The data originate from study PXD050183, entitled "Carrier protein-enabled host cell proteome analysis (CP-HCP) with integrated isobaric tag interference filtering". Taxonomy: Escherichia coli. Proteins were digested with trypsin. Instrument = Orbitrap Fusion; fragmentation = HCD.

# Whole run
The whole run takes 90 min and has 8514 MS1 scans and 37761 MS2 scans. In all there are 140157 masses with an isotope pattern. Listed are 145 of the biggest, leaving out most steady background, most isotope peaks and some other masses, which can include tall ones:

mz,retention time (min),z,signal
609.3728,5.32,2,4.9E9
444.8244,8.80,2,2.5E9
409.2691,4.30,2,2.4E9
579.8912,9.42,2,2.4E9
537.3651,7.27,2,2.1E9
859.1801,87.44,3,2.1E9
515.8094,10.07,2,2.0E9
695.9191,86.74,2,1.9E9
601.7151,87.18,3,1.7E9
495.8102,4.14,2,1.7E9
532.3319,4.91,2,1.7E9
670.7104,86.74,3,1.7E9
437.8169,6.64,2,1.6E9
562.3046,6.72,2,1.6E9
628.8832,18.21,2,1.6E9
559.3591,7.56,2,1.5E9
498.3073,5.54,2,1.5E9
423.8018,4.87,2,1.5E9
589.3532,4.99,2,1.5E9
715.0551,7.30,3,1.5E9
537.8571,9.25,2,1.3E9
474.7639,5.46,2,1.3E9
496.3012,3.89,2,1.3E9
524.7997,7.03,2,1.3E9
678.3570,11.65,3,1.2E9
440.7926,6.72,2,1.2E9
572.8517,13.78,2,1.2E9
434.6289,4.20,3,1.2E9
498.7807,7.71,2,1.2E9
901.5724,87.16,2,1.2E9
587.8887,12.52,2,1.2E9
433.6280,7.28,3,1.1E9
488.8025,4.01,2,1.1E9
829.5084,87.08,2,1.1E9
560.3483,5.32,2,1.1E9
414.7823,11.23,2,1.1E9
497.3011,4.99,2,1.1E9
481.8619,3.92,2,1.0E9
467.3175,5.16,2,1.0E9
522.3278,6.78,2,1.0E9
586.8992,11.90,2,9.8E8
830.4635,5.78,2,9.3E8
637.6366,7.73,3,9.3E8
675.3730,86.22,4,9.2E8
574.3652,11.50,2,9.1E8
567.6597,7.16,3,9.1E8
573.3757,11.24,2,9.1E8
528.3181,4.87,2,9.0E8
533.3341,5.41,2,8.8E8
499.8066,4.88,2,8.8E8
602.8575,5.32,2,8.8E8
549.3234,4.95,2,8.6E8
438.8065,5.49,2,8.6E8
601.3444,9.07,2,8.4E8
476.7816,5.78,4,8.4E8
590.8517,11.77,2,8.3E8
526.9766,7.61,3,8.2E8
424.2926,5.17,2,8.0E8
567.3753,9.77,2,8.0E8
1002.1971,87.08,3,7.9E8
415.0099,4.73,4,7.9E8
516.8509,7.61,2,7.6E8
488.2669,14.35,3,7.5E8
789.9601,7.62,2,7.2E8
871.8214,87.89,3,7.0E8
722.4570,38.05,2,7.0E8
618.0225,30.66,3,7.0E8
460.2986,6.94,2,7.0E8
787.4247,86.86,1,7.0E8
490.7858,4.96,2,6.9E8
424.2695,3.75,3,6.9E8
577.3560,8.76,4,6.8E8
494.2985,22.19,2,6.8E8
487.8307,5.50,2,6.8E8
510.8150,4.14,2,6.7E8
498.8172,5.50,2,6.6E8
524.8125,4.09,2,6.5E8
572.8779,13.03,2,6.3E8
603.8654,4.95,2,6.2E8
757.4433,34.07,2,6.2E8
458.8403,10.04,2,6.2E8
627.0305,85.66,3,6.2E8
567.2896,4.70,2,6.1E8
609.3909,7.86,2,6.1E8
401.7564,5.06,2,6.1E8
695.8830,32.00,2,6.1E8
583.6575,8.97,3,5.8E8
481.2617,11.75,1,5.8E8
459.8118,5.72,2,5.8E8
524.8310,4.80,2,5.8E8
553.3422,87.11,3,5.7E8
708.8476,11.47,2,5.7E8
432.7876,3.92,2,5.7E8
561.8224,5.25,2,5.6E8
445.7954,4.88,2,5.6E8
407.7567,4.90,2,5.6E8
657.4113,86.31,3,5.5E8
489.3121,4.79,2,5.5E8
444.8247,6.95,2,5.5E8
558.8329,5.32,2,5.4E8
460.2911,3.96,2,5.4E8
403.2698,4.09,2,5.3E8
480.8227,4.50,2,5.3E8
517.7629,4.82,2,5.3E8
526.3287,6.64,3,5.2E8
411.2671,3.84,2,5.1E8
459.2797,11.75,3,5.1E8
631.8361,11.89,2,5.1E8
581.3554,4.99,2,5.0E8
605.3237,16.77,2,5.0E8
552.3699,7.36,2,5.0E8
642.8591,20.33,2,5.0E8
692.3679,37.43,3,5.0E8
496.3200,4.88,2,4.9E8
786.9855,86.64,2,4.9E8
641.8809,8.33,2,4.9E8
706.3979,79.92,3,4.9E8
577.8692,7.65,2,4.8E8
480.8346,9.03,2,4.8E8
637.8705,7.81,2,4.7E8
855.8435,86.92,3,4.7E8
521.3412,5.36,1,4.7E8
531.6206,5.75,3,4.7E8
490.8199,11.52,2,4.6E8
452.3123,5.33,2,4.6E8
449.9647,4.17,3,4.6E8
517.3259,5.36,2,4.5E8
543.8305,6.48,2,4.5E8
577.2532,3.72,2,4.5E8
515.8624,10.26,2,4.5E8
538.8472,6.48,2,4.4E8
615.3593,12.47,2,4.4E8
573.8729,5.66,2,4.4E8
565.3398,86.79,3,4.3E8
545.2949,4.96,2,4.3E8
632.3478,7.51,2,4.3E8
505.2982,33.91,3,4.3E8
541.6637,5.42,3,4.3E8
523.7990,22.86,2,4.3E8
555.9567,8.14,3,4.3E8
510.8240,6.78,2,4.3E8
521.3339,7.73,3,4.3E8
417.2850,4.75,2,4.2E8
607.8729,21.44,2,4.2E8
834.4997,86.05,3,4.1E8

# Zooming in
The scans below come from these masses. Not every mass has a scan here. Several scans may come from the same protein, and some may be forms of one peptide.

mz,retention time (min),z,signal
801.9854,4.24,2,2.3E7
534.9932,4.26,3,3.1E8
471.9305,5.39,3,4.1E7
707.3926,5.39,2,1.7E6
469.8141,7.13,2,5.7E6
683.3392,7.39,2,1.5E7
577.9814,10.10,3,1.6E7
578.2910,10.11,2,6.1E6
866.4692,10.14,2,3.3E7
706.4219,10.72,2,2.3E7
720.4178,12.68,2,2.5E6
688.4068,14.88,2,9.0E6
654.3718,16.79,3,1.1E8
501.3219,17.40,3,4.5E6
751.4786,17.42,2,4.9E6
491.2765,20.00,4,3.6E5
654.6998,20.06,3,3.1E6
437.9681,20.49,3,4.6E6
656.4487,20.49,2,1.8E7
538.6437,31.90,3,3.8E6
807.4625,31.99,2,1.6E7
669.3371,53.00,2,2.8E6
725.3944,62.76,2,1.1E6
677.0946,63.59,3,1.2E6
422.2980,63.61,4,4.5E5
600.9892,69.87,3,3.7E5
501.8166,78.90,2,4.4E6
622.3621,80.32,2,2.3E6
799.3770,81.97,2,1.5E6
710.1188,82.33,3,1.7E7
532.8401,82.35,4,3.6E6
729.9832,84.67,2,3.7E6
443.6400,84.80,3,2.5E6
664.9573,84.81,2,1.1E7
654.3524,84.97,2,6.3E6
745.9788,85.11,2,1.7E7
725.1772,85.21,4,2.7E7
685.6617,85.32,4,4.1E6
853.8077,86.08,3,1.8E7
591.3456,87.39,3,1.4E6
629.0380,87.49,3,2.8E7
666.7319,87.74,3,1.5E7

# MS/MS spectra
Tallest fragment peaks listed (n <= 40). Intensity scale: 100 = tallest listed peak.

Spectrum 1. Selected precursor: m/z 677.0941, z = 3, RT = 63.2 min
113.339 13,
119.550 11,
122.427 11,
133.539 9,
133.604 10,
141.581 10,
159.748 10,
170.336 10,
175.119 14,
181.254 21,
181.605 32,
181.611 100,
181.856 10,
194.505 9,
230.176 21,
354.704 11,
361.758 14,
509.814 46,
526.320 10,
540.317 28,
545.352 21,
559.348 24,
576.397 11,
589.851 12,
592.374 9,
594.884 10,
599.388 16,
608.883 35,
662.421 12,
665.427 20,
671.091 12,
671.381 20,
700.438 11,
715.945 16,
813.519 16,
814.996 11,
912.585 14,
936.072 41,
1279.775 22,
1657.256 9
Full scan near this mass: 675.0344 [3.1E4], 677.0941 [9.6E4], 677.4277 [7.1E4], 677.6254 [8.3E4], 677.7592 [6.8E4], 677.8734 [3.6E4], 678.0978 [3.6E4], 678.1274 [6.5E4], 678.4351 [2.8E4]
Sequences that fit:
1. [TMT6plex]-YK[TMT6plex]PGNVVLTPTILR, confident
Protein: Fructose-bisphosphate aldolase class 2 (fbaA, P0AB72)
Annotation: 509.814 [b5²⁺], 608.883 [b7²⁺], 559.348 [b6²⁺], 1279.775 [y12], 665.427 [b8²⁺], 599.388 [y5], 813.519 [y7], 715.945 [b9²⁺], 175.119 [y1], 912.585 [y8], 671.091 [p-H2O³⁺], 814.996 [b11²⁺], 700.438 [y6]

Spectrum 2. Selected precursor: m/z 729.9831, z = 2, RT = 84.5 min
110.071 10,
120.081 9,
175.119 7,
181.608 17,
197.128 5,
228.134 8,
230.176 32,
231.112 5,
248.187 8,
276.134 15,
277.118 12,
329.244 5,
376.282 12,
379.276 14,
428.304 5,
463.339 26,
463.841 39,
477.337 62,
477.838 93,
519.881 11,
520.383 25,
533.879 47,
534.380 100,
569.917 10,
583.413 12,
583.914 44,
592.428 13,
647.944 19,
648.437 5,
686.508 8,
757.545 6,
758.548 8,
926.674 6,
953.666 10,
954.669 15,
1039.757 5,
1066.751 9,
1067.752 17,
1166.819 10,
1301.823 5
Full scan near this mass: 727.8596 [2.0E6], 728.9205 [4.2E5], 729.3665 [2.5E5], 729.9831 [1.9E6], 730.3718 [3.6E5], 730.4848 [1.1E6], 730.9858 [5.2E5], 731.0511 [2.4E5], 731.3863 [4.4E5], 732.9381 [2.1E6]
Sequences that fit:
1. [TMT6plex]-VK[TMT6plex]APVIVQF, confident
Protein: Fructose-bisphosphate aldolase class 2 (fbaA, P0AB72)
Annotation: 477.337 [b5²⁺], 533.879 [b6²⁺], 583.413 [b7²⁺], 277.118 [y2-NH3], 953.666 [b5], 120.081 [imm F], 1066.751 [b6], 686.508 [b2], 757.545 [b3], 329.244 [b1]

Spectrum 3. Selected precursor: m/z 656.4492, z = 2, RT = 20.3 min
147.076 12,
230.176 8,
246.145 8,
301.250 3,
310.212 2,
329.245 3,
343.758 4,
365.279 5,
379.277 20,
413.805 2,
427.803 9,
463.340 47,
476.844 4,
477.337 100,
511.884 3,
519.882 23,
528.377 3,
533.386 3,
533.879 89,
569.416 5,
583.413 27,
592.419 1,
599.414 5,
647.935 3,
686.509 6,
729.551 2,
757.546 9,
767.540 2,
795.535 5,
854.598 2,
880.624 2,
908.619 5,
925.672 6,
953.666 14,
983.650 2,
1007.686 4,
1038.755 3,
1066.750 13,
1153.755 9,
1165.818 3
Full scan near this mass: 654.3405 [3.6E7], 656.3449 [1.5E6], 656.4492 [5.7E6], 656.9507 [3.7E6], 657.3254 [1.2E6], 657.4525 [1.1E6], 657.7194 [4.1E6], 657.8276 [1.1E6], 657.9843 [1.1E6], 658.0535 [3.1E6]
Against scan 2, this peptide measures about 147.07 Da lighter. Shared peaks include that scan's b1, b2, b3, b5, b5²⁺, b6, b6²⁺ and b7²⁺.
Sequences that fit:
1. [TMT6plex]-VK[TMT6plex]APVIVQ, confident
Protein: Fructose-bisphosphate aldolase class 2 (fbaA, P0AB72)
Annotation: 477.337 [b5²⁺], 533.879 [b6²⁺], 583.413 [b7²⁺], 953.666 [b5], 1066.750 [b6], 147.076 [y1], 757.546 [b3], 427.803 [b4²⁺], 246.145 [y2], 925.672 [a5], 686.509 [b2], 1038.755 [a6], 329.245 [b1], 1165.818 [b7], 647.935 [p-NH3²⁺], 301.250 [a1], 729.551 [a3], 983.650 [y7], 854.598 [b4]

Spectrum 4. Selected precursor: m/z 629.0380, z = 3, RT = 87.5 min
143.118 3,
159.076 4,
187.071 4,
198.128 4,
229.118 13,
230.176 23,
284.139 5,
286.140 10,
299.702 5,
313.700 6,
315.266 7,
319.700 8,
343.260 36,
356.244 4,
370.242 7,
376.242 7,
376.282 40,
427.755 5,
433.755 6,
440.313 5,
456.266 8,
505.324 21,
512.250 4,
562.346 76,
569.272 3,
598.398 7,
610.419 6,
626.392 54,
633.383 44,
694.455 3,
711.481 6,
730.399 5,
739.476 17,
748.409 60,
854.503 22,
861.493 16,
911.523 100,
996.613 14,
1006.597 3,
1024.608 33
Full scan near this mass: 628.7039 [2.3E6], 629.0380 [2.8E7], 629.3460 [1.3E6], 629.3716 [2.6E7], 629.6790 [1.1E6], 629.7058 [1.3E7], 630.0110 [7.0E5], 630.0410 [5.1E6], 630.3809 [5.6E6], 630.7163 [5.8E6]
Sequences that fit:
1. [TMT6plex]-LPWIDGLLDAGEK[TMT6plex], confident
Protein: Fructose-bisphosphate aldolase class 2 (fbaA, P0AB72)
Annotation: 911.523 [b6], 562.346 [y3], 748.409 [y5], 626.392 [b3], 633.383 [y4], 376.282 [y1], 343.260 [b1], 1024.608 [b7], 854.503 [b5], 505.324 [y2], 739.476 [b4], 861.493 [y6], 996.613 [a7], 229.118 [internal-ID], 598.398 [a3], 315.266 [a1], 711.481 [a4], 730.399 [y5-H2O], 440.313 [b2], 159.076 [internal-DA-CO], 187.071 [internal-DA], 1006.597 [b7-H2O]

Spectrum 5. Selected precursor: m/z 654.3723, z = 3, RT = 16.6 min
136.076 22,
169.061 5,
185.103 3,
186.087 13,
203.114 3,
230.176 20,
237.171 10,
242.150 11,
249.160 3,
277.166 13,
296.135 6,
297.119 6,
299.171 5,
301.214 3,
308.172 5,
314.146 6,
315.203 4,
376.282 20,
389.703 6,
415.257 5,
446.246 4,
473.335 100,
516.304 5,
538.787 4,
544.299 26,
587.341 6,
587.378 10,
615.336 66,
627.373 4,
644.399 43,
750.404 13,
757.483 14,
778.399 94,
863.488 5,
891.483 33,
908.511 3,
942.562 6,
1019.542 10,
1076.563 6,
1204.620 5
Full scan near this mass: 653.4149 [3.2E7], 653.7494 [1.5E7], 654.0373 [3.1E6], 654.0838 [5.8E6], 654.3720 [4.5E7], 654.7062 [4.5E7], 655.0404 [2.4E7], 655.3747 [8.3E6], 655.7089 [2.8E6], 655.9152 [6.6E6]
Sequences that fit:
1. [TMT6plex]-ANEAYLQGQLGNPK[TMT6plex], confident
Protein: Fructose-bisphosphate aldolase class 2 (fbaA, P0AB72)
Annotation: 473.335 [y2], 778.399 [b5], 615.336 [b4], 644.399 [y4], 891.483 [b6], 544.299 [b3], 136.076 [imm Y], 376.282 [y1], 757.483 [y5], 750.404 [a5], 186.087 [internal-QG], 242.150 [internal-LQ], 237.171 [y2²⁺], 587.378 [y3], 1019.542 [b7], 942.562 [y7], 1076.563 [b8], 587.341 [a4], 1204.620 [b9], 415.257 [b2], 516.304 [a3], 863.488 [a6], 627.373 [y4-NH3], 301.214 [b1]

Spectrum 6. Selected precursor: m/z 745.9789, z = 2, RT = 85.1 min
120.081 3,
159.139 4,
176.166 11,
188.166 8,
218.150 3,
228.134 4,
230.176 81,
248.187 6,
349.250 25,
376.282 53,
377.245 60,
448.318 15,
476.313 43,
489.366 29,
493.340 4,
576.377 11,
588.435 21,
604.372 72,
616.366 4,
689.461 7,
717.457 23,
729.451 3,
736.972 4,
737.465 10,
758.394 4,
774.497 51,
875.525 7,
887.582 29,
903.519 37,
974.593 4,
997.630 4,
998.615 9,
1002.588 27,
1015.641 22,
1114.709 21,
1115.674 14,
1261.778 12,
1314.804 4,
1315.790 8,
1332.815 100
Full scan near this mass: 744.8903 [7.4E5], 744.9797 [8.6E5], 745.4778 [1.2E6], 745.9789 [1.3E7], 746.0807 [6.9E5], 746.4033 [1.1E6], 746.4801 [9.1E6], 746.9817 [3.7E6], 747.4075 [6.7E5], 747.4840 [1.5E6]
Sequences that fit:
1. [TMT6plex]-FVQIGEVIK[TMT6plex], confident
Protein: Elongation factor P (efp, P0A6N6)
Annotation: 604.372 [b3], 377.245 [b1], 376.282 [y1], 774.497 [y5], 476.313 [b2], 903.519 [b6], 489.366 [y2], 887.582 [y6], 1002.588 [b7], 349.250 [a1], 717.457 [b4], 1015.641 [y7], 1114.709 [y8], 588.435 [y3], 448.318 [a2], 1115.674 [b8], 576.377 [a3], 737.465 [p-NH3²⁺], 998.615 [y7-NH3], 689.461 [a4], 875.525 [a6], 736.972 [p-H2O²⁺], 228.134 [internal-VQ], 974.593 [a7], 997.630 [y7-H2O], 120.081 [imm F]

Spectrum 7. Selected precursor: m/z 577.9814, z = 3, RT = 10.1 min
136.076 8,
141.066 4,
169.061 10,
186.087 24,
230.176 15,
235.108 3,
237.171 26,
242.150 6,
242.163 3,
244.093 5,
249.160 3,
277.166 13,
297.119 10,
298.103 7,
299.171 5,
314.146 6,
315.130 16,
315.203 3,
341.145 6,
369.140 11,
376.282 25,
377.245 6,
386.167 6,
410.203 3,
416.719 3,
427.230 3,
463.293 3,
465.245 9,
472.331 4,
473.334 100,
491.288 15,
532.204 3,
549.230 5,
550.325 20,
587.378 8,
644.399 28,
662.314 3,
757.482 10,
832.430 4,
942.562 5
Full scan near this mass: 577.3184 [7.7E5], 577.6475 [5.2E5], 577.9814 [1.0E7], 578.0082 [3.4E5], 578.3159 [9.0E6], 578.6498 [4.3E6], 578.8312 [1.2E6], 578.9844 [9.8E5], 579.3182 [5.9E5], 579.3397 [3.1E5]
Relative to scan 5, the neutral mass is about 229.17 Da lighter. Recurring here: scan 5's y1, y2, y2²⁺, y3, y4, y5 and y7. Moved by the same mass: that scan's b2 to 186.087, b3 to 315.130, b4 to 386.167, b5 to 549.230, b6 to 662.314.
Sequences that fit:
1. ANEAYLQGQLGNPK[TMT6plex], confident
Protein: Fructose-bisphosphate aldolase class 2 (fbaA, P0AB72)
Annotation: 473.334 [y2], 644.399 [y4], 237.171 [y2²⁺], 376.282 [y1], 186.087 [b2], 315.130 [b3], 369.140 [b4-NH3], 169.061 [b2-NH3], 297.119 [b3-H2O], 757.482 [y5], 587.378 [y3], 136.076 [imm Y], 298.103 [b3-NH3], 386.167 [b4], 242.150 [internal-LQ], 314.146 [internal-QGQ], 244.093 [internal-NE], 549.230 [b5], 942.562 [y7], 299.171 [internal-LQG], 235.108 [internal-AY], 662.314 [b6], 427.230 [internal-LQGQ], 532.204 [b5-NH3]

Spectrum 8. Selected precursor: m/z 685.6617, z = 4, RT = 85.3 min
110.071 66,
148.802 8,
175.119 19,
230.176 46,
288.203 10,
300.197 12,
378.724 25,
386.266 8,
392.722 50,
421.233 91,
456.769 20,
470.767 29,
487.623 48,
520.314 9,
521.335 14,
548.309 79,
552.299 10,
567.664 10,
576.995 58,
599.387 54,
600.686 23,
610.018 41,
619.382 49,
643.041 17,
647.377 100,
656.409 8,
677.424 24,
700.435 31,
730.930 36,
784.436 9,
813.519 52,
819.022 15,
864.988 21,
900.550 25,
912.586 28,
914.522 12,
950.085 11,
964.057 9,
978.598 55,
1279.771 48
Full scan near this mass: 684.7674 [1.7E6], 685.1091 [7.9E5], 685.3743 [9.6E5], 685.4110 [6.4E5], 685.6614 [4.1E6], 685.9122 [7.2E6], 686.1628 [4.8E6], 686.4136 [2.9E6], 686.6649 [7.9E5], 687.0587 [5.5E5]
Compared with scan 1, the neutral mass is about 710.36 Da heavier. The peaks in common include scan 1's y1, y5, y6, y7, y8 and y12. Shifted by that mass, divided by the ion's charge: scan 1's b5²⁺ to 864.988 (b12²⁺ here), b6²⁺ to 914.522 (b13²⁺ here), b7²⁺ to 964.057 (b14²⁺ here).
Sequences that fit:
1. [TMT6plex]-FGNVHGVYK[TMT6plex]PGNVVLTPTILR, confident
Protein: Fructose-bisphosphate aldolase class 2 (fbaA, P0AB72)
Annotation: 647.377 [b4], 421.233 [b6²⁺], 548.309 [b3], 110.071 [imm H], 576.995 [b12³⁺], 978.598 [y16²⁺], 599.387 [y5], 813.519 [y7], 392.722 [b5²⁺], 619.382 [a4], 487.623 [b9³⁺], 1279.771 [y12], 610.018 [b13³⁺], 730.930 [b9²⁺], 700.435 [y6], 470.767 [b7²⁺], 912.586 [y8], 900.550 [y14²⁺], 677.424 [internal-GVYK[TMT6plex]], 864.988 [b12²⁺], 175.119 [y1], 643.041 [b14³⁺], 819.022 [y13²⁺], 521.335 [internal-YK[TMT6plex]], 914.522 [b13²⁺], 300.197 [y5²⁺], 950.085 [y15²⁺], 288.203 [y2], 552.299 [b8²⁺], 520.314 [a3], 784.436 [b5], 964.057 [b14²⁺]

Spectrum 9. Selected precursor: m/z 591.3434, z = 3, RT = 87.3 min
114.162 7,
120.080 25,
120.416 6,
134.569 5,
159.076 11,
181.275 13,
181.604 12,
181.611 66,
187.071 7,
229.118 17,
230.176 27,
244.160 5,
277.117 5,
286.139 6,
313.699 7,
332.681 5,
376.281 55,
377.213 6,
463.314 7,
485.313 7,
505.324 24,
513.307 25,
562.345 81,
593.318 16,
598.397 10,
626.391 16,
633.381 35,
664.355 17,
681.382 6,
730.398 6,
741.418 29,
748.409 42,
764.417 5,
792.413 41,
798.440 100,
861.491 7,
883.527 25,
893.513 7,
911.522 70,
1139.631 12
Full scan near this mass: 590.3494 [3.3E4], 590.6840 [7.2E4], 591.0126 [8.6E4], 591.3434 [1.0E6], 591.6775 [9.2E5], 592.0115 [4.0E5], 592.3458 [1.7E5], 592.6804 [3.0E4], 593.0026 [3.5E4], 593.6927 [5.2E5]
Against scan 4, this peptide measures about 113.08 Da lighter. The peaks in common include that scan's y1, y2, y3, y4, y5 and y6. Shifted by that mass: scan 4's b3 to 513.307 (b2 here), b4 to 626.391 (b3 here), b5 to 741.418 (b4 here), b6 to 798.440 (b5 here), b7 to 911.522 (b6 here).
Sequences that fit:
1. [TMT6plex]-PWIDGLLDAGEK[TMT6plex], confident
Protein: Fructose-bisphosphate aldolase class 2 (fbaA, P0AB72)
Annotation: 798.440 [b5], 562.345 [y3], 911.522 [b6], 376.281 [y1], 748.409 [y5], 633.381 [y4], 741.418 [b4], 513.307 [b2], 883.527 [a6], 505.324 [y2], 229.118 [internal-ID], 626.391 [b3], 1139.631 [b8], 159.076 [internal-DA-CO], 598.397 [a3], 187.071 [internal-DA], 485.313 [a2], 861.491 [y6], 893.513 [b6-H2O], 286.139 [internal-IDG], 730.398 [y5-H2O], 244.160 [y2-H2O²⁺]

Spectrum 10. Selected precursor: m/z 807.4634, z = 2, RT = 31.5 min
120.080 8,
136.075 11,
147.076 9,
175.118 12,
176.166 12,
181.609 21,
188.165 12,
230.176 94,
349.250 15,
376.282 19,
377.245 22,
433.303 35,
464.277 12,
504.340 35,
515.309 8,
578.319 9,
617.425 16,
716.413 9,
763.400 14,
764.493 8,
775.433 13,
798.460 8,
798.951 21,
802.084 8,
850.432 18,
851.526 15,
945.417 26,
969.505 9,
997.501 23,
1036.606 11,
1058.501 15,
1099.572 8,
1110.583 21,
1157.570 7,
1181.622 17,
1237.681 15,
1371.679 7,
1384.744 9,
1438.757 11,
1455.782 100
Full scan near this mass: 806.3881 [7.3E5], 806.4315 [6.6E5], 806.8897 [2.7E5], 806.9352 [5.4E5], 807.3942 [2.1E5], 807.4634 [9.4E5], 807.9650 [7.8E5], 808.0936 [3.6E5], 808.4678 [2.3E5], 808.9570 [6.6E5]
Sequences that fit:
1. [TMT6plex]-FSNGGASFIAGK[TMT6plex], confident
Protein: Fructose-bisphosphate aldolase class 2 (fbaA, P0AB72)
Annotation: 504.340 [y3], 433.303 [y2], 997.501 [b8], 377.245 [b1], 1110.583 [b9], 798.951 [p-NH3²⁺], 376.282 [y1], 850.432 [b7], 1181.622 [b10], 617.425 [y4], 851.526 [y6], 1237.681 [y11], 349.250 [a1], 763.400 [b6], 464.277 [b2], 1036.606 [y9], 578.319 [b3], 969.505 [a8], 120.080 [imm F], 798.460 [p-H2O²⁺], 764.493 [y5]

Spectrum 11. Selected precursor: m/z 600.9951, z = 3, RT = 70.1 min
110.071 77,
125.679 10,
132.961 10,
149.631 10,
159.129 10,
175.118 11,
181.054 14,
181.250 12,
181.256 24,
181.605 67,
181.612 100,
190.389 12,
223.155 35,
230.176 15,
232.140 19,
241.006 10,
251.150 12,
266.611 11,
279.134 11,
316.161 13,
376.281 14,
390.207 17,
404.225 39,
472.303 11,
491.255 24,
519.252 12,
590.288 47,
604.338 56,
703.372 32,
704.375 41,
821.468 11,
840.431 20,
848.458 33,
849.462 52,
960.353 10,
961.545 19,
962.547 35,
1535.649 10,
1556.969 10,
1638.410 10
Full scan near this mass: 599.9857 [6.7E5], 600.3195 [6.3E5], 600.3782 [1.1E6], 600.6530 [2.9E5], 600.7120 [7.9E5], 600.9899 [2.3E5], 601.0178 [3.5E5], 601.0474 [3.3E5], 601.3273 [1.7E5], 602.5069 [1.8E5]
Sequences that fit:
1. [TMT6plex]-C[Carbamidomethyl]TLPFLHIADATGR, confident
Protein: L-aspartate/glutamate-specific racemase (ygeA, A0A0H3JGH6)
Annotation: 110.071 [imm H], 604.338 [b3], 590.288 [y6], 404.225 [y4], 223.155 [internal-LH-CO], 848.458 [b5], 703.372 [y7], 840.431 [y8], 961.545 [b6], 232.140 [y2], 316.161 [y3-NH3], 519.252 [y5], 251.150 [internal-LH], 175.118 [y1]

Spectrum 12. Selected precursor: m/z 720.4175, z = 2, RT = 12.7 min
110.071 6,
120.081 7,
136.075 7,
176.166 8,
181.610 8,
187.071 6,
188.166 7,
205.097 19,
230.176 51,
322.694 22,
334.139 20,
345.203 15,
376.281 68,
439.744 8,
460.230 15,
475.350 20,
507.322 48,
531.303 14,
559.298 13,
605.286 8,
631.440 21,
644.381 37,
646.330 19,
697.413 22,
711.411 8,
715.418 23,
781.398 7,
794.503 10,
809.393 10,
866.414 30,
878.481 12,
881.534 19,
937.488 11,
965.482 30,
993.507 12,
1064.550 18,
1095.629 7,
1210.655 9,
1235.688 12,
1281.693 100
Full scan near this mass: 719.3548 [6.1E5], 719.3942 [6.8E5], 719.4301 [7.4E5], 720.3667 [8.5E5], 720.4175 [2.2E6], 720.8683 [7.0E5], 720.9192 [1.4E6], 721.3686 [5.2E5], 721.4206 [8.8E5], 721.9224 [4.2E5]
Sequences that fit:
1. [TMT6plex]-DS[Formyl]VSYGVVK[TMT6plex], probable
Protein: Fructose-bisphosphate aldolase class 2 (fbaA, P0AB72)
Annotation: 376.281 [y1], 965.482 [b7], 866.414 [b6], 631.440 [y4], 475.350 [y2], 881.534 [y6], 646.330 [b4], 1064.550 [b8], 345.203 [b1], 460.230 [b2], 531.303 [a3], 559.298 [b3], 937.488 [a7], 809.393 [b5], 794.503 [y5], 711.411 [p-H2O²⁺], 781.398 [a5], 136.075 [imm Y], 1095.629 [y8]

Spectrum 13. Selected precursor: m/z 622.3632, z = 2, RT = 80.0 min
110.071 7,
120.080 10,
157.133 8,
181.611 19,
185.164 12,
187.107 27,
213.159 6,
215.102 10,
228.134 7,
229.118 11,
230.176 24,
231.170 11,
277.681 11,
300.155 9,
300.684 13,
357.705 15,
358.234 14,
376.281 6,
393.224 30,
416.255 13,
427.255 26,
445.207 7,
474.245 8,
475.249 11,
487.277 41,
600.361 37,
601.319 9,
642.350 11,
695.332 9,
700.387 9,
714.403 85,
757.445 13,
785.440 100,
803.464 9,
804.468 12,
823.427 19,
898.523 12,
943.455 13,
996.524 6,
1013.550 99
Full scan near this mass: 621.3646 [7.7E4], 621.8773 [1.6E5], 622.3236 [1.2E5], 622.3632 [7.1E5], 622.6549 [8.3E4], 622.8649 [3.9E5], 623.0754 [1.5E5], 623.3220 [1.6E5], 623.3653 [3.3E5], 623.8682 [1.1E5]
Sequences that fit:
1. [TMT6plex]-QELNAIDVL, confident
Protein: Fructose-bisphosphate aldolase class 2 (fbaA, P0AB72)
Annotation: 785.440 [b5], 1013.550 [b7], 714.403 [b4], 487.277 [b2], 600.361 [b3], 187.107 [internal-DV-CO], 358.234 [b1], 757.445 [y7], 898.523 [b6], 231.170 [y2], 229.118 [internal-ID], 215.102 [internal-DV], 300.155 [internal-AID], 228.134 [internal-LN], 996.524 [b7-NH3], 213.159 [y2-H2O]

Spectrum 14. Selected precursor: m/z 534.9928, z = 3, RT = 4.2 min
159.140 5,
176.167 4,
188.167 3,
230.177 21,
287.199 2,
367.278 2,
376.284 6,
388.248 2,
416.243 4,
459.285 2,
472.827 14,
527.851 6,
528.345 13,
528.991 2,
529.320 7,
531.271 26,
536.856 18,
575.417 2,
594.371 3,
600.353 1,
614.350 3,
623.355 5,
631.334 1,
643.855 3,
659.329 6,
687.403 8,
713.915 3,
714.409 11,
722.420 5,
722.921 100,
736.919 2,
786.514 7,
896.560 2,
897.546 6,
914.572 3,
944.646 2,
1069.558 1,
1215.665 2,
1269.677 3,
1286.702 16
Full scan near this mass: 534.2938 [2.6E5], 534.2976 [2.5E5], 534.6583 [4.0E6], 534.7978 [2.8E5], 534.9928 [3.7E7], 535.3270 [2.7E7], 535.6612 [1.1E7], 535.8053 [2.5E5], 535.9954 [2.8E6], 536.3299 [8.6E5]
Sequences that fit:
1. [TMT6plex]-GEDQPNK[TMT6plex]K[TMT6plex], confident
Protein: Fructose-bisphosphate aldolase class 2 (fbaA, P0AB72)
Annotation: 531.271 [b3], 536.856 [y5²⁺], 472.827 [y4²⁺], 528.345 [y5-NH3²⁺], 529.320 [p-NH3³⁺], 659.329 [b4], 376.284 [y1], 416.243 [b2], 594.371 [y6²⁺], 614.350 [b7²⁺], 528.991 [p-H2O³⁺], 944.646 [y4], 367.278 [y2²⁺], 388.248 [a2], 287.199 [b1], 631.334 [a4]

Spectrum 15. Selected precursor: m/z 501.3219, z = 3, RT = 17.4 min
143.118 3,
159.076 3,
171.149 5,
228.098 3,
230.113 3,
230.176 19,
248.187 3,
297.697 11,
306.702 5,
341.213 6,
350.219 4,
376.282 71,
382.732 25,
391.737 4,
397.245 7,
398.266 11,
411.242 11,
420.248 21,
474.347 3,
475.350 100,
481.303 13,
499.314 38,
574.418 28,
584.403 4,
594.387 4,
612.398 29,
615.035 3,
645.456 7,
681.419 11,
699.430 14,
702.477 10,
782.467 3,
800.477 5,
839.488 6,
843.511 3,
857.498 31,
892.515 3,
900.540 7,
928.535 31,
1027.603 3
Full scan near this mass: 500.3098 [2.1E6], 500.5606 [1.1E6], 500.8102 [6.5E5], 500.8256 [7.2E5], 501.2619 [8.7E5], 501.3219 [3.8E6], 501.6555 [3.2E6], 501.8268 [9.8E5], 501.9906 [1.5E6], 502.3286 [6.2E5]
Sequences that fit:
1. [TMT6plex]-PATLSTGAVVK[TMT6plex], confident
Protein: Elongation factor P (efp, P0A6N6)
Annotation: 475.350 [y2], 376.282 [y1], 499.314 [b3], 857.498 [b7], 928.535 [b8], 612.398 [b4], 574.418 [y3], 699.430 [b5], 481.303 [b3-H2O], 681.419 [b5-H2O], 398.266 [b2], 702.477 [y5], 645.456 [y4], 900.540 [a8], 839.488 [b7-H2O], 800.477 [b6], 594.387 [b4-H2O], 584.403 [a4], 782.467 [b6-H2O], 1027.603 [b9], 230.113 [internal-TGA], 159.076 [internal-TG]

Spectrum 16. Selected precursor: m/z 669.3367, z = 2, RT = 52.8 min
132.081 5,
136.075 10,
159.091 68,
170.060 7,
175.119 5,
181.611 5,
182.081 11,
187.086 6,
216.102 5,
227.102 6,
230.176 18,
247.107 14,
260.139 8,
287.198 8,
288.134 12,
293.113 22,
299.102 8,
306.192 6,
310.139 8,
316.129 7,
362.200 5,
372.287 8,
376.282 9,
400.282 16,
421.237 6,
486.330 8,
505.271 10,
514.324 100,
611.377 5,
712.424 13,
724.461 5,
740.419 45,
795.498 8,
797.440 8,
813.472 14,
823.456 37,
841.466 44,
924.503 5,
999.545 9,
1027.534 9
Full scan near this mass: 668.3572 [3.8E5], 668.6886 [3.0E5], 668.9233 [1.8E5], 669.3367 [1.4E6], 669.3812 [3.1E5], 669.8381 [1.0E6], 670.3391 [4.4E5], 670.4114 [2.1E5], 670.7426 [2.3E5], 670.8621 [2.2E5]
Sequences that fit:
1. [TMT6plex]-GINPETWEY, confident
Protein: Met repressor (metJ, P0A8U8)
Annotation: 514.324 [b3], 159.091 [imm W], 740.419 [b5], 841.466 [b6], 823.456 [b6-H2O], 293.113 [y2-H2O], 400.282 [b2], 813.472 [a6], 712.424 [a5], 288.134 [internal-TW], 182.081 [y1], 136.075 [imm Y], 1027.534 [b7], 287.198 [b1], 260.139 [internal-TW-CO], 486.330 [a3], 372.287 [a2], 316.129 [internal-WE], 227.102 [internal-PE], 611.377 [b4]

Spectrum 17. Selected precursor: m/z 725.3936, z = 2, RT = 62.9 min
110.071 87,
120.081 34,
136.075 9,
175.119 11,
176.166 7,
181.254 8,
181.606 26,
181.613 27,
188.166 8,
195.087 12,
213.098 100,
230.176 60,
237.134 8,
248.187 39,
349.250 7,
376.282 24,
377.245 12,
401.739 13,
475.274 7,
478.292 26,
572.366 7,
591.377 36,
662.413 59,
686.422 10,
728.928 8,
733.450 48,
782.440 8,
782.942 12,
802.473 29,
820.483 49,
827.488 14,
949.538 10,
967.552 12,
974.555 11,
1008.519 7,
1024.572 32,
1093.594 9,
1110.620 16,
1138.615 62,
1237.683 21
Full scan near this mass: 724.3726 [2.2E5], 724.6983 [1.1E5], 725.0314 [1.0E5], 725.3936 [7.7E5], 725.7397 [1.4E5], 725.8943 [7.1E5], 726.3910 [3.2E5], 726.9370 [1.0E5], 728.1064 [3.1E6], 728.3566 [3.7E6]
Sequences that fit:
1. [TMT6plex]-FTIAASFGNVHG, confident
Protein: Fructose-bisphosphate aldolase class 2 (fbaA, P0AB72)
Annotation: 213.098 [y2], 110.071 [imm H], 1138.615 [b9], 662.413 [b4], 820.483 [b6], 733.450 [b5], 591.377 [b3], 120.081 [imm F], 1024.572 [b8], 802.473 [b6-H2O], 478.292 [b2], 1237.683 [b10], 1110.620 [a9], 377.245 [b1], 967.552 [b7], 195.087 [y2-H2O], 949.538 [b7-H2O], 237.134 [internal-VH], 349.250 [a1]

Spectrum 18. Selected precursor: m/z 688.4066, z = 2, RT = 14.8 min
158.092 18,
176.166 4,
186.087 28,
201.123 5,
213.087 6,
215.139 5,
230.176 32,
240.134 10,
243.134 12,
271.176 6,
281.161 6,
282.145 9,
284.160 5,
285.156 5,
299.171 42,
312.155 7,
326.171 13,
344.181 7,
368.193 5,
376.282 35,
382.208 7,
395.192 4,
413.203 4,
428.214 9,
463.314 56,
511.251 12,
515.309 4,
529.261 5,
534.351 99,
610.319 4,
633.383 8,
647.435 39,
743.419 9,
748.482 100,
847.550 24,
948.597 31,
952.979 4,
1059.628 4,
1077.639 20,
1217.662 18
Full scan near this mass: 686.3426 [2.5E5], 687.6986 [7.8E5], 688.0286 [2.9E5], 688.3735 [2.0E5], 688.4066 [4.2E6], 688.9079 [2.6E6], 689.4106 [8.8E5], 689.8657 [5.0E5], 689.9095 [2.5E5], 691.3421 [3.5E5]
Sequences that fit: no reliable match

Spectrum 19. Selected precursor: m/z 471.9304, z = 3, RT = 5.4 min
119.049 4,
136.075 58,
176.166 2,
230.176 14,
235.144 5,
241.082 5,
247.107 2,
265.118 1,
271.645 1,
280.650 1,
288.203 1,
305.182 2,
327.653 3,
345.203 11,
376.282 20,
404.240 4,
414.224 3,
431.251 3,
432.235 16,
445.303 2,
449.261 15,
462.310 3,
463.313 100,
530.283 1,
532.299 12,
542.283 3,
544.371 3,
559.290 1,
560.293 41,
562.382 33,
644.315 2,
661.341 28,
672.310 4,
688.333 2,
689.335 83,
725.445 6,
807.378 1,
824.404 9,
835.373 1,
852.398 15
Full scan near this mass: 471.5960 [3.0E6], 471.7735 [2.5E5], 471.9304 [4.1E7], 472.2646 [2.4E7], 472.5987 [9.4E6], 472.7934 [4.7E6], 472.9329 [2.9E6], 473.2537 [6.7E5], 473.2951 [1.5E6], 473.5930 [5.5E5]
Sequences that fit:
1. [TMT6plex]-DSQEYVSK[TMT6plex], confident
Protein: Fructose-bisphosphate aldolase class 2 (fbaA, P0AB72)
Annotation: 463.313 [y2], 689.335 [b4], 136.075 [imm Y], 560.293 [b3], 562.382 [y3], 661.341 [a4], 376.282 [y1], 432.235 [b2], 852.398 [b5], 532.299 [a3], 345.203 [b1], 824.404 [a5], 725.445 [y4], 404.240 [a2], 672.310 [b4-NH3], 542.283 [b3-H2O], 414.224 [b2-H2O], 544.371 [y3-H2O], 445.303 [y2-H2O], 835.373 [b5-NH3]

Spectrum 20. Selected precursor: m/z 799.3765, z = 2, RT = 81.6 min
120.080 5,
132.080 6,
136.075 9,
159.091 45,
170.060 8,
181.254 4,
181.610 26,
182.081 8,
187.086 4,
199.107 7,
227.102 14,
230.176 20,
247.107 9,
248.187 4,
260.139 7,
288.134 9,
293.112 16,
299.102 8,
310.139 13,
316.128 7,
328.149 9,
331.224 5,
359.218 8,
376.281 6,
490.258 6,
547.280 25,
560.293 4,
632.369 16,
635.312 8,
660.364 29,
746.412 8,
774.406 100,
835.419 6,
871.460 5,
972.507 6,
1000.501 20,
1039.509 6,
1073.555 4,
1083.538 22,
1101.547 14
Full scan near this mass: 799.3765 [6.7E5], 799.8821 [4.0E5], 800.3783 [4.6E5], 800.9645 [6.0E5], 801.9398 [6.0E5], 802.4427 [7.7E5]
Against scan 16, the neutral mass is about 260.08 Da heavier. Recurring here: that scan's y1. Moved by the same mass: that scan's b1 to 547.280 (b3 here), b2 to 660.364 (b4 here), b3 to 774.406 (b5 here), b4 to 871.460 (b6 here), b5 to 1000.501 (b7 here).
Sequences that fit:
1. [TMT6plex]-EMGINPETWEY, confident
Protein: Met repressor (metJ, P0A8U8)
Annotation: 774.406 [b5], 159.091 [imm W], 660.364 [b4], 547.280 [b3], 1083.538 [b8-H2O], 1000.501 [b7], 293.112 [y2-H2O], 632.369 [a4], 1101.547 [b8], 227.102 [internal-PE], 328.149 [internal-PET], 136.075 [imm Y], 288.134 [internal-TW], 182.081 [y1], 359.218 [b1], 746.412 [a5], 260.139 [internal-TW-CO], 316.128 [internal-WE], 199.107 [internal-PE-CO], 490.258 [b2], 972.507 [a7], 871.460 [b6], 331.224 [a1], 1073.555 [a8]

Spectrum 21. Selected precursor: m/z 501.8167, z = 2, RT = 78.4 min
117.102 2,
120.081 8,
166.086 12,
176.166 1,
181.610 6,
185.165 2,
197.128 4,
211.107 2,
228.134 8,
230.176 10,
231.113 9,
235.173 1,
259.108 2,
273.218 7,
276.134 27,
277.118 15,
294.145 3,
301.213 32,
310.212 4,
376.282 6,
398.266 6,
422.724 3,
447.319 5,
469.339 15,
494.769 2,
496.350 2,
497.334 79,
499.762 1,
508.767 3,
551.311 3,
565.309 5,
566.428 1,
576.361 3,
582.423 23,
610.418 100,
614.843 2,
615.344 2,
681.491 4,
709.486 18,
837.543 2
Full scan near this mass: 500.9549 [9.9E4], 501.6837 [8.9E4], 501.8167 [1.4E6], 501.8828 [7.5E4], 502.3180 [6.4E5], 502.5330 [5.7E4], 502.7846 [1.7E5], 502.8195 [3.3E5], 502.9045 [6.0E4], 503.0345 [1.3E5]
Compared with scan 2, the neutral mass is about 456.33 Da lighter. Shifted by that mass: that scan's b3 to 301.213 (b1 here), b5 to 497.334 (b3 here), b6 to 610.418 (b4 here).
Sequences that fit:
1. [TMT6plex]-APVIVQF, confident
Protein: Fructose-bisphosphate aldolase class 2 (fbaA, P0AB72)
Annotation: 610.418 [b4], 497.334 [b3], 301.213 [b1], 276.134 [y2-H2O], 582.423 [a4], 709.486 [b5], 277.118 [y2-NH3], 469.339 [a3], 166.086 [y1], 120.081 [imm F], 228.134 [internal-VQ], 273.218 [a1], 398.266 [b2], 681.491 [a5], 310.212 [internal-PVI], 197.128 [internal-PV], 294.145 [y2], 837.543 [b6]

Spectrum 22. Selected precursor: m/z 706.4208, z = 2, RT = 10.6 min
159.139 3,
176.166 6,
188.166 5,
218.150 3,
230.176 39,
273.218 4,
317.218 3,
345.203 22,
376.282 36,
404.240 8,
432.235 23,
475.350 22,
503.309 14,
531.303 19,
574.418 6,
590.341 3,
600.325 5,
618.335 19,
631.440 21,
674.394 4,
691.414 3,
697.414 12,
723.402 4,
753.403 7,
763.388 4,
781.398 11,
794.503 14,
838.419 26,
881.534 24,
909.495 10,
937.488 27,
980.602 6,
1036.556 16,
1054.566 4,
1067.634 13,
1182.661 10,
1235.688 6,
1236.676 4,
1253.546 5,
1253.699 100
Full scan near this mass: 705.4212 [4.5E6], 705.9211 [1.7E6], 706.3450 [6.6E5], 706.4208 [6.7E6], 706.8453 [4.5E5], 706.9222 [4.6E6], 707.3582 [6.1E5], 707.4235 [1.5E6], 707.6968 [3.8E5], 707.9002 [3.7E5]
Compared with scan 12, this peptide measures about 27.99 Da lighter. Shared peaks include scan 12's b1, y1, y2, y4, y5 and y6. Moved by the same mass: that scan's b2 to 432.235, b3 to 531.303, b4 to 618.335, b5 to 781.398, b6 to 838.419.
Sequences that fit:
1. [TMT6plex]-DSVSYGVVK[TMT6plex], confident
Protein: Fructose-bisphosphate aldolase class 2 (fbaA, P0AB72)
Annotation: 376.282 [y1], 937.488 [b7], 838.419 [b6], 881.534 [y6], 432.235 [b2], 475.350 [y2], 345.203 [b1], 631.440 [y4], 618.335 [b4], 531.303 [b3], 1036.556 [b8], 794.503 [y5], 503.309 [a3], 1067.634 [y8], 697.414 [p-H2O²⁺], 781.398 [b5], 909.495 [a7], 404.240 [a2], 753.403 [a5], 980.602 [y7], 574.418 [y3], 600.325 [b4-H2O], 763.388 [b5-H2O], 590.341 [a4]

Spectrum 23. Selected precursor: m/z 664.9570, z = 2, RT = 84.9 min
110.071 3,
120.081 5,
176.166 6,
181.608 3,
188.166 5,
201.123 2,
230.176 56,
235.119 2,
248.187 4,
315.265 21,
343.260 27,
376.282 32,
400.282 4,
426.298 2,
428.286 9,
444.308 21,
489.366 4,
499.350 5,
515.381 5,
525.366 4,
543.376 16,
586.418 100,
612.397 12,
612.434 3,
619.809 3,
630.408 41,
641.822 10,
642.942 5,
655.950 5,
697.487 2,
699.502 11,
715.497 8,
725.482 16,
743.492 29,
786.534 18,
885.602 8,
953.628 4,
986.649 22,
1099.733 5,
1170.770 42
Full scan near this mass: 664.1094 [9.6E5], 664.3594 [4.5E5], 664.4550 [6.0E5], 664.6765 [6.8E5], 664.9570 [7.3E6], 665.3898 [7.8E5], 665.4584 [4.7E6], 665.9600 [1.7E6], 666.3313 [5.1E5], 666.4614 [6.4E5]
Sequences that fit:
1. [TMT6plex]-ITVSIPLK[TMT6plex], confident
Protein: Met repressor (metJ, P0A8U8)
Annotation: 586.418 [y3], 630.408 [b4], 376.282 [y1], 743.492 [b5], 343.260 [b1], 986.649 [y7], 444.308 [b2], 315.265 [a1], 786.534 [y5], 725.482 [b5-H2O], 543.376 [b3], 612.397 [b4-H2O], 699.502 [y4], 715.497 [a5], 885.602 [y6], 655.950 [p-H2O²⁺], 515.381 [a3], 953.628 [b7], 525.366 [b3-H2O], 489.366 [y2], 426.298 [b2-H2O], 201.123 [internal-TV]

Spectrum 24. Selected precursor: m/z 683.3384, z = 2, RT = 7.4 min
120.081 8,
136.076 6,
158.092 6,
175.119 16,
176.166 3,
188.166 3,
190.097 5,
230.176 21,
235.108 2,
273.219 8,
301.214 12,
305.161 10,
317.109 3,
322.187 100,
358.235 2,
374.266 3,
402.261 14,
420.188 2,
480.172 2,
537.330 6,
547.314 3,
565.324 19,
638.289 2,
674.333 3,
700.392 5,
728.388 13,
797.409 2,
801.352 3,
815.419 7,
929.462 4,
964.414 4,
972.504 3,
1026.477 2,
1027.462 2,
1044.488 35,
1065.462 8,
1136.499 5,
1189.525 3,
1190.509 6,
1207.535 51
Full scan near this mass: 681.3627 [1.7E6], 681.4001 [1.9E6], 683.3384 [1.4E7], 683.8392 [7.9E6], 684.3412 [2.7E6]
Sequences that fit:
1. [TMT6plex]-ATYYSNDFR, confident
Protein: Elongation factor P (efp, P0A6N6)
Annotation: 322.187 [y2], 1044.488 [b7], 565.324 [b3], 175.119 [y1], 402.261 [b2], 728.388 [b4], 305.161 [y2-NH3], 1065.462 [y8], 120.081 [imm F], 815.419 [b5], 537.330 [a3], 136.076 [imm Y], 158.092 [y1-NH3], 700.392 [a4], 929.462 [b6], 964.414 [y7], 801.352 [y6], 374.266 [a2], 674.333 [p-H2O²⁺], 547.314 [b3-H2O], 317.109 [internal-SND], 638.289 [y5], 1027.462 [b7-NH3], 797.409 [b5-H2O], 480.172 [internal-YSND], 1026.477 [b7-H2O], 420.188 [y3-NH3]

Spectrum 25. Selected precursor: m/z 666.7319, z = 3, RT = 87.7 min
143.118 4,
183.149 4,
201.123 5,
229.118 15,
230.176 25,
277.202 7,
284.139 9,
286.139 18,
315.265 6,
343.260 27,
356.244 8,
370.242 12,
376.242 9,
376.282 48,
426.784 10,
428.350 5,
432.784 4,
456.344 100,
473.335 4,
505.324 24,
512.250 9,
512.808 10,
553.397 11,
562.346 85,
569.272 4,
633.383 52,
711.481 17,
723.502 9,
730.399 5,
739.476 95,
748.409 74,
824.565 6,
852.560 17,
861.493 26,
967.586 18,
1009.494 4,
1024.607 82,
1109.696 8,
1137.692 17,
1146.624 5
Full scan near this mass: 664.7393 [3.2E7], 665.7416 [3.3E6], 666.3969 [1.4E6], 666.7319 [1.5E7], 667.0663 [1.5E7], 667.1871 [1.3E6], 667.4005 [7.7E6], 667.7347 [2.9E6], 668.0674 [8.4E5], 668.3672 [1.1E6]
Compared with scan 4, this peptide measures about 113.08 Da heavier. The peaks in common include scan 4's b1, y1, y2, y3, y4, y5 and y6. Shifted by that mass: scan 4's b2 to 553.397 (b3 here), b3 to 739.476 (b4 here), b4 to 852.560 (b5 here), b5 to 967.586 (b6 here), b6 to 1024.607 (b7 here).
Sequences that fit:
1. [TMT6plex]-LLPWIDGLLDAGEK[TMT6plex], confident
Protein: Fructose-bisphosphate aldolase class 2 (fbaA, P0AB72)
Annotation: 456.344 [b2], 739.476 [b4], 562.346 [y3], 1024.607 [b7], 748.409 [y5], 633.383 [y4], 376.282 [y1], 343.260 [b1], 861.493 [y6], 505.324 [y2], 967.586 [b6], 286.139 [internal-IDG], 1137.692 [b8], 711.481 [a4], 852.560 [b5], 229.118 [internal-ID], 553.397 [b3], 284.139 [internal-PW], 1109.696 [a8], 315.265 [a1], 824.565 [a5], 428.350 [a2], 730.399 [y5-H2O], 201.123 [internal-ID-CO], 1146.624 [y9], 569.272 [internal-PWIDG]

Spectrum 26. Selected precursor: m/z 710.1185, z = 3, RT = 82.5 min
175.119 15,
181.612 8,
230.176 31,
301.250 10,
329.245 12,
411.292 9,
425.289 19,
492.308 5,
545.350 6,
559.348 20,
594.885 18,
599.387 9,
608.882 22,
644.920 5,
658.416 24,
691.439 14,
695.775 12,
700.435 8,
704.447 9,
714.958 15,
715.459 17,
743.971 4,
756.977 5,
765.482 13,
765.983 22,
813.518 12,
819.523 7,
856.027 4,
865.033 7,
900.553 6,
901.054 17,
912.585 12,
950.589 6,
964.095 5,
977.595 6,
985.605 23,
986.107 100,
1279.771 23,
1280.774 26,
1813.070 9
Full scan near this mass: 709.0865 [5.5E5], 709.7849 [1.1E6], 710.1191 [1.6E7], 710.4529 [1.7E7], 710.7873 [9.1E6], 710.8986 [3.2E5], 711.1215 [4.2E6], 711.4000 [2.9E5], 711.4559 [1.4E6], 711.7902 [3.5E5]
Relative to scan 1, the neutral mass is about 99.07 Da heavier. Recurring here: scan 1's y1, y5, y6, y7, y8 and y12. Moved by the same mass, divided by the ion's charge: that scan's b5²⁺ to 559.348 (b6²⁺ here), b6²⁺ to 608.882 (b7²⁺ here), b7²⁺ to 658.416 (b8²⁺ here), b8²⁺ to 714.958 (b9²⁺ here), b9²⁺ to 765.482 (b10²⁺ here).
Sequences that fit:
1. [TMT6plex]-VYK[TMT6plex]PGNVVLTPTILR, confident
Protein: Fructose-bisphosphate aldolase class 2 (fbaA, P0AB72)
Annotation: 1280.774 [y12+i], 658.416 [b8²⁺], 985.605 [b5-H2O], 1279.771 [y12], 608.882 [b7²⁺], 765.983 [b10²⁺+i], 559.348 [b6²⁺], 425.289 [b3²⁺], 715.459 [b9²⁺+i], 175.119 [y1], 714.958 [b9²⁺], 765.482 [b10²⁺], 813.518 [y7], 912.585 [y8], 329.245 [b1], 301.250 [a1], 599.387 [y5], 704.447 [p-NH3³⁺], 700.435 [y6], 900.553 [y14²⁺], 977.595 [b14²⁺], 492.308 [b2], 756.977 [b10-NH3²⁺], 856.027 [b12-NH3²⁺]

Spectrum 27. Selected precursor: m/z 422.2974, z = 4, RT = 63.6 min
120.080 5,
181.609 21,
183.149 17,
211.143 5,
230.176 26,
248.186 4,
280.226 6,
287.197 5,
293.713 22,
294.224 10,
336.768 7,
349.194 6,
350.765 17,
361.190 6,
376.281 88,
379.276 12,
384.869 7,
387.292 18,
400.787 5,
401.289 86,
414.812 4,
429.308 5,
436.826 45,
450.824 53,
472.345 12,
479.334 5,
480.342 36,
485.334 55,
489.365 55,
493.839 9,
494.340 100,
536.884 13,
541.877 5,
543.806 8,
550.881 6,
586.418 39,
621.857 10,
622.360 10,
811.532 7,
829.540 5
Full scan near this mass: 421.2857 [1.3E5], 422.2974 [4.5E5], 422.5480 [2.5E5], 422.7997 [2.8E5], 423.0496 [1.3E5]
Against scan 23, the neutral mass is about 357.26 Da heavier. Shared peaks include scan 23's y1, y2 and y3.
Sequences that fit:
1. [TMT6plex]-K[TMT6plex]ITVSIPLK[TMT6plex], confident
Protein: Met repressor (metJ, P0A8U8)
Annotation: 494.340 [b5²⁺], 376.281 [y1], 401.289 [b3²⁺], 485.334 [b5-H2O²⁺], 489.365 [y2], 450.824 [b4²⁺], 586.418 [y3], 293.713 [y3²⁺], 350.765 [b2²⁺], 472.345 [y2-NH3], 294.224 [b1²⁺], 493.839 [y7²⁺], 550.881 [b6²⁺], 541.877 [b6-H2O²⁺]

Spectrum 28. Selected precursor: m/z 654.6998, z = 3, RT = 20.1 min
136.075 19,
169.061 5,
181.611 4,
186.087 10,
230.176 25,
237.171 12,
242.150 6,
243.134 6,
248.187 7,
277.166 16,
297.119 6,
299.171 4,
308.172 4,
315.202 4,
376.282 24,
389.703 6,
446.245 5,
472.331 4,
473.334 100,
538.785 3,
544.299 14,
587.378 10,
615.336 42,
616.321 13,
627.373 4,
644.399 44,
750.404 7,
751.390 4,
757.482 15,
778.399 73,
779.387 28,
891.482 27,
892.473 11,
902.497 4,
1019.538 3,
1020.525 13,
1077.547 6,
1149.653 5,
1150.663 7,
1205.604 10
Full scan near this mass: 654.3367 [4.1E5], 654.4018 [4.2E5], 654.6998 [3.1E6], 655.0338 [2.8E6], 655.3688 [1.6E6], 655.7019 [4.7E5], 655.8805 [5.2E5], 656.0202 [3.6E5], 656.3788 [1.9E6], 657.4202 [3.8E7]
Against scan 5, the neutral mass is about 0.98 Da heavier. The peaks in common include that scan's b5, b6, y1, y2, y2²⁺, y3, y4 and y5. Shifted by that mass: scan 5's b7 to 1020.525, b8 to 1077.547, b9 to 1205.604.
Sequences that fit:
1. [TMT6plex]-ANEAYLQ[Deamidated]GQLGNPK[TMT6plex], probable
2. [TMT6plex]-ANEAYLQGQ[Deamidated]LGNPK[TMT6plex], unlikely
These differ only in where the modification sits.
Protein: Fructose-bisphosphate aldolase class 2 (fbaA, P0AB72)
Annotation, assuming the first: 473.334 [y2], 778.399 [b5], 644.399 [y4], 615.336 [b4], 891.482 [b6], 376.282 [y1], 136.075 [imm Y], 757.482 [y5], 544.299 [b3], 1020.525 [b7], 237.171 [y2²⁺], 186.087 [internal-GQ], 587.378 [y3], 1205.604 [b9], 750.404 [a5], 1077.547 [b8], 242.150 [internal-QL], 627.373 [y4-NH3]

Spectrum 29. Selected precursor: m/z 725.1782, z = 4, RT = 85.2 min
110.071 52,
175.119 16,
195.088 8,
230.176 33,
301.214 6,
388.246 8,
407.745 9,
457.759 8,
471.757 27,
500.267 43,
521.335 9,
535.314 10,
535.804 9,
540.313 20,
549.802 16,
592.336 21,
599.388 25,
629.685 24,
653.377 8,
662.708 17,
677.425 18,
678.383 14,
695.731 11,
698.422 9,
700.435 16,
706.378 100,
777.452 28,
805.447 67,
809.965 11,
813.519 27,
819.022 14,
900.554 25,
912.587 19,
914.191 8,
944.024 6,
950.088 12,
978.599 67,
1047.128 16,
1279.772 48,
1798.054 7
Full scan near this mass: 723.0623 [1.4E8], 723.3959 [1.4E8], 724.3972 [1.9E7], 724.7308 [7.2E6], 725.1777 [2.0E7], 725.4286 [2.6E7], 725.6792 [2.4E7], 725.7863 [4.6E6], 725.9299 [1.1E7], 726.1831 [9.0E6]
Against scan 8, this peptide measures about 158.07 Da heavier. Recurring here: that scan's y6, y7, y8, y12, y13²⁺, y14²⁺, y15²⁺ and y16²⁺. Moved by the same mass, divided by the ion's charge: scan 8's b3 to 706.378 (b5 here), b4 to 805.447 (b6 here), b5²⁺ to 471.757 (b7²⁺ here), b6²⁺ to 500.267 (b8²⁺ here), b7²⁺ to 549.802 (b9²⁺ here).
Sequences that fit:
1. [TMT6plex]-ASFGNVHGVYK[TMT6plex]PGNVVLTPTILR, confident
Protein: Fructose-bisphosphate aldolase class 2 (fbaA, P0AB72)
Annotation: 706.378 [b5], 978.599 [y16²⁺], 805.447 [b6], 110.071 [imm H], 1279.772 [y12], 500.267 [b8²⁺], 777.452 [a6], 813.519 [y7], 471.757 [b7²⁺], 900.554 [y14²⁺], 599.388 [y5], 629.685 [b14³⁺], 592.336 [b4], 540.313 [b11³⁺], 912.587 [y8], 677.425 [internal-GVYK[TMT6plex]], 662.708 [b15³⁺], 1047.128 [y17²⁺], 700.435 [y6], 549.802 [b9²⁺], 175.119 [y1], 678.383 [a5], 819.022 [y13²⁺], 950.088 [y15²⁺], 695.731 [b16³⁺], 809.965 [b11²⁺], 535.314 [b3], 521.335 [internal-YK[TMT6plex]], 698.422 [y17³⁺], 195.088 [internal-HG], 388.246 [b2], 944.024 [b14²⁺], 301.214 [b1]

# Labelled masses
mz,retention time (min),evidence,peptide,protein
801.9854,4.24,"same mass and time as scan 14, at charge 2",[TMT6plex]-GEDQPNK[TMT6plex]K[TMT6plex],fbaA
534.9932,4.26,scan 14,[TMT6plex]-GEDQPNK[TMT6plex]K[TMT6plex],fbaA
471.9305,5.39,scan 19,[TMT6plex]-DSQEYVSK[TMT6plex],fbaA
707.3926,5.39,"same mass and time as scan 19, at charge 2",[TMT6plex]-DSQEYVSK[TMT6plex],fbaA
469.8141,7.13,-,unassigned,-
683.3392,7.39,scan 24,[TMT6plex]-ATYYSNDFR,efp
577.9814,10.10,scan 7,ANEAYLQGQLGNPK[TMT6plex],fbaA
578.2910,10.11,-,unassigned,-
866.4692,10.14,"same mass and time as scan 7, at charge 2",ANEAYLQGQLGNPK[TMT6plex],fbaA
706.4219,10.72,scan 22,[TMT6plex]-DSVSYGVVK[TMT6plex],fbaA
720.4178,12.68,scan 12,[TMT6plex]-DS[Formyl]VSYGVVK[TMT6plex],fbaA
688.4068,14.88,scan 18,unassigned,-
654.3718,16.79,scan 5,[TMT6plex]-ANEAYLQGQLGNPK[TMT6plex],fbaA
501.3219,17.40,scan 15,[TMT6plex]-PATLSTGAVVK[TMT6plex],efp
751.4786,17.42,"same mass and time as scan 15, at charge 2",[TMT6plex]-PATLSTGAVVK[TMT6plex],efp
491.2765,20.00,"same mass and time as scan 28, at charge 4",[TMT6plex]-ANEAYLQ[Deamidated]GQLGNPK[TMT6plex] (site uncertain),fbaA
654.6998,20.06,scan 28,[TMT6plex]-ANEAYLQ[Deamidated]GQLGNPK[TMT6plex] (site uncertain),fbaA
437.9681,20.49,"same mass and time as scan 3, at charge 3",[TMT6plex]-VK[TMT6plex]APVIVQ,fbaA
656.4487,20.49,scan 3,[TMT6plex]-VK[TMT6plex]APVIVQ,fbaA
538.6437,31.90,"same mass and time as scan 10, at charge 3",[TMT6plex]-FSNGGASFIAGK[TMT6plex],fbaA
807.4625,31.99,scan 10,[TMT6plex]-FSNGGASFIAGK[TMT6plex],fbaA
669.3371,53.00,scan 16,[TMT6plex]-GINPETWEY,metJ
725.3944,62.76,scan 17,[TMT6plex]-FTIAASFGNVHG,fbaA
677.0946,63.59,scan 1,[TMT6plex]-YK[TMT6plex]PGNVVLTPTILR,fbaA
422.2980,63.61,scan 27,[TMT6plex]-K[TMT6plex]ITVSIPLK[TMT6plex],metJ
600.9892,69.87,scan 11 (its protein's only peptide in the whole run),[TMT6plex]-C[Carbamidomethyl]TLPFLHIADATGR,ygeA (rests on one peptide)
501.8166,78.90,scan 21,[TMT6plex]-APVIVQF,fbaA
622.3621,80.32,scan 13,[TMT6plex]-QELNAIDVL,fbaA
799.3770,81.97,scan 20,[TMT6plex]-EMGINPETWEY,metJ
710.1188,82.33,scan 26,[TMT6plex]-VYK[TMT6plex]PGNVVLTPTILR,fbaA
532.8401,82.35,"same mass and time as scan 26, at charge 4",[TMT6plex]-VYK[TMT6plex]PGNVVLTPTILR,fbaA
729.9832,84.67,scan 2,[TMT6plex]-VK[TMT6plex]APVIVQF,fbaA
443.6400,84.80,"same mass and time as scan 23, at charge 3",[TMT6plex]-ITVSIPLK[TMT6plex],metJ
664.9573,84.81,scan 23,[TMT6plex]-ITVSIPLK[TMT6plex],metJ
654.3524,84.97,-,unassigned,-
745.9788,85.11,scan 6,[TMT6plex]-FVQIGEVIK[TMT6plex],efp
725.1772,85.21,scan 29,[TMT6plex]-ASFGNVHGVYK[TMT6plex]PGNVVLTPTILR,fbaA
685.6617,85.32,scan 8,[TMT6plex]-FGNVHGVYK[TMT6plex]PGNVVLTPTILR,fbaA
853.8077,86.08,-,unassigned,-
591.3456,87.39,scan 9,[TMT6plex]-PWIDGLLDAGEK[TMT6plex],fbaA
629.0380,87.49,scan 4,[TMT6plex]-LPWIDGLLDAGEK[TMT6plex],fbaA
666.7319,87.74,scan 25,[TMT6plex]-LLPWIDGLLDAGEK[TMT6plex],fbaA

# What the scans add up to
- Scans 1, 2, 3, 4, 5, 7, 8, 9, 10, 12, 13, 14, 17, 19, 21, 22, 25, 26, 28 and 29: 17 peptides of Fructose-bisphosphate aldolase class 2 (fbaA, P0AB72). These scans cover residues 53-72, 116-129, 217-251, 277-285, 306-327 and 351-359 of its 359 residues.
- Scans 6, 15 and 24: 3 peptides of Elongation factor P (efp, P0A6N6). These scans cover residues 2-10, 153-163 and 167-175 of its 188 residues.
- Scans 16, 20, 23 and 27: 4 peptides of Met repressor (metJ, P0A8U8). These scans cover residues 24-32 and 95-105 of its 105 residues.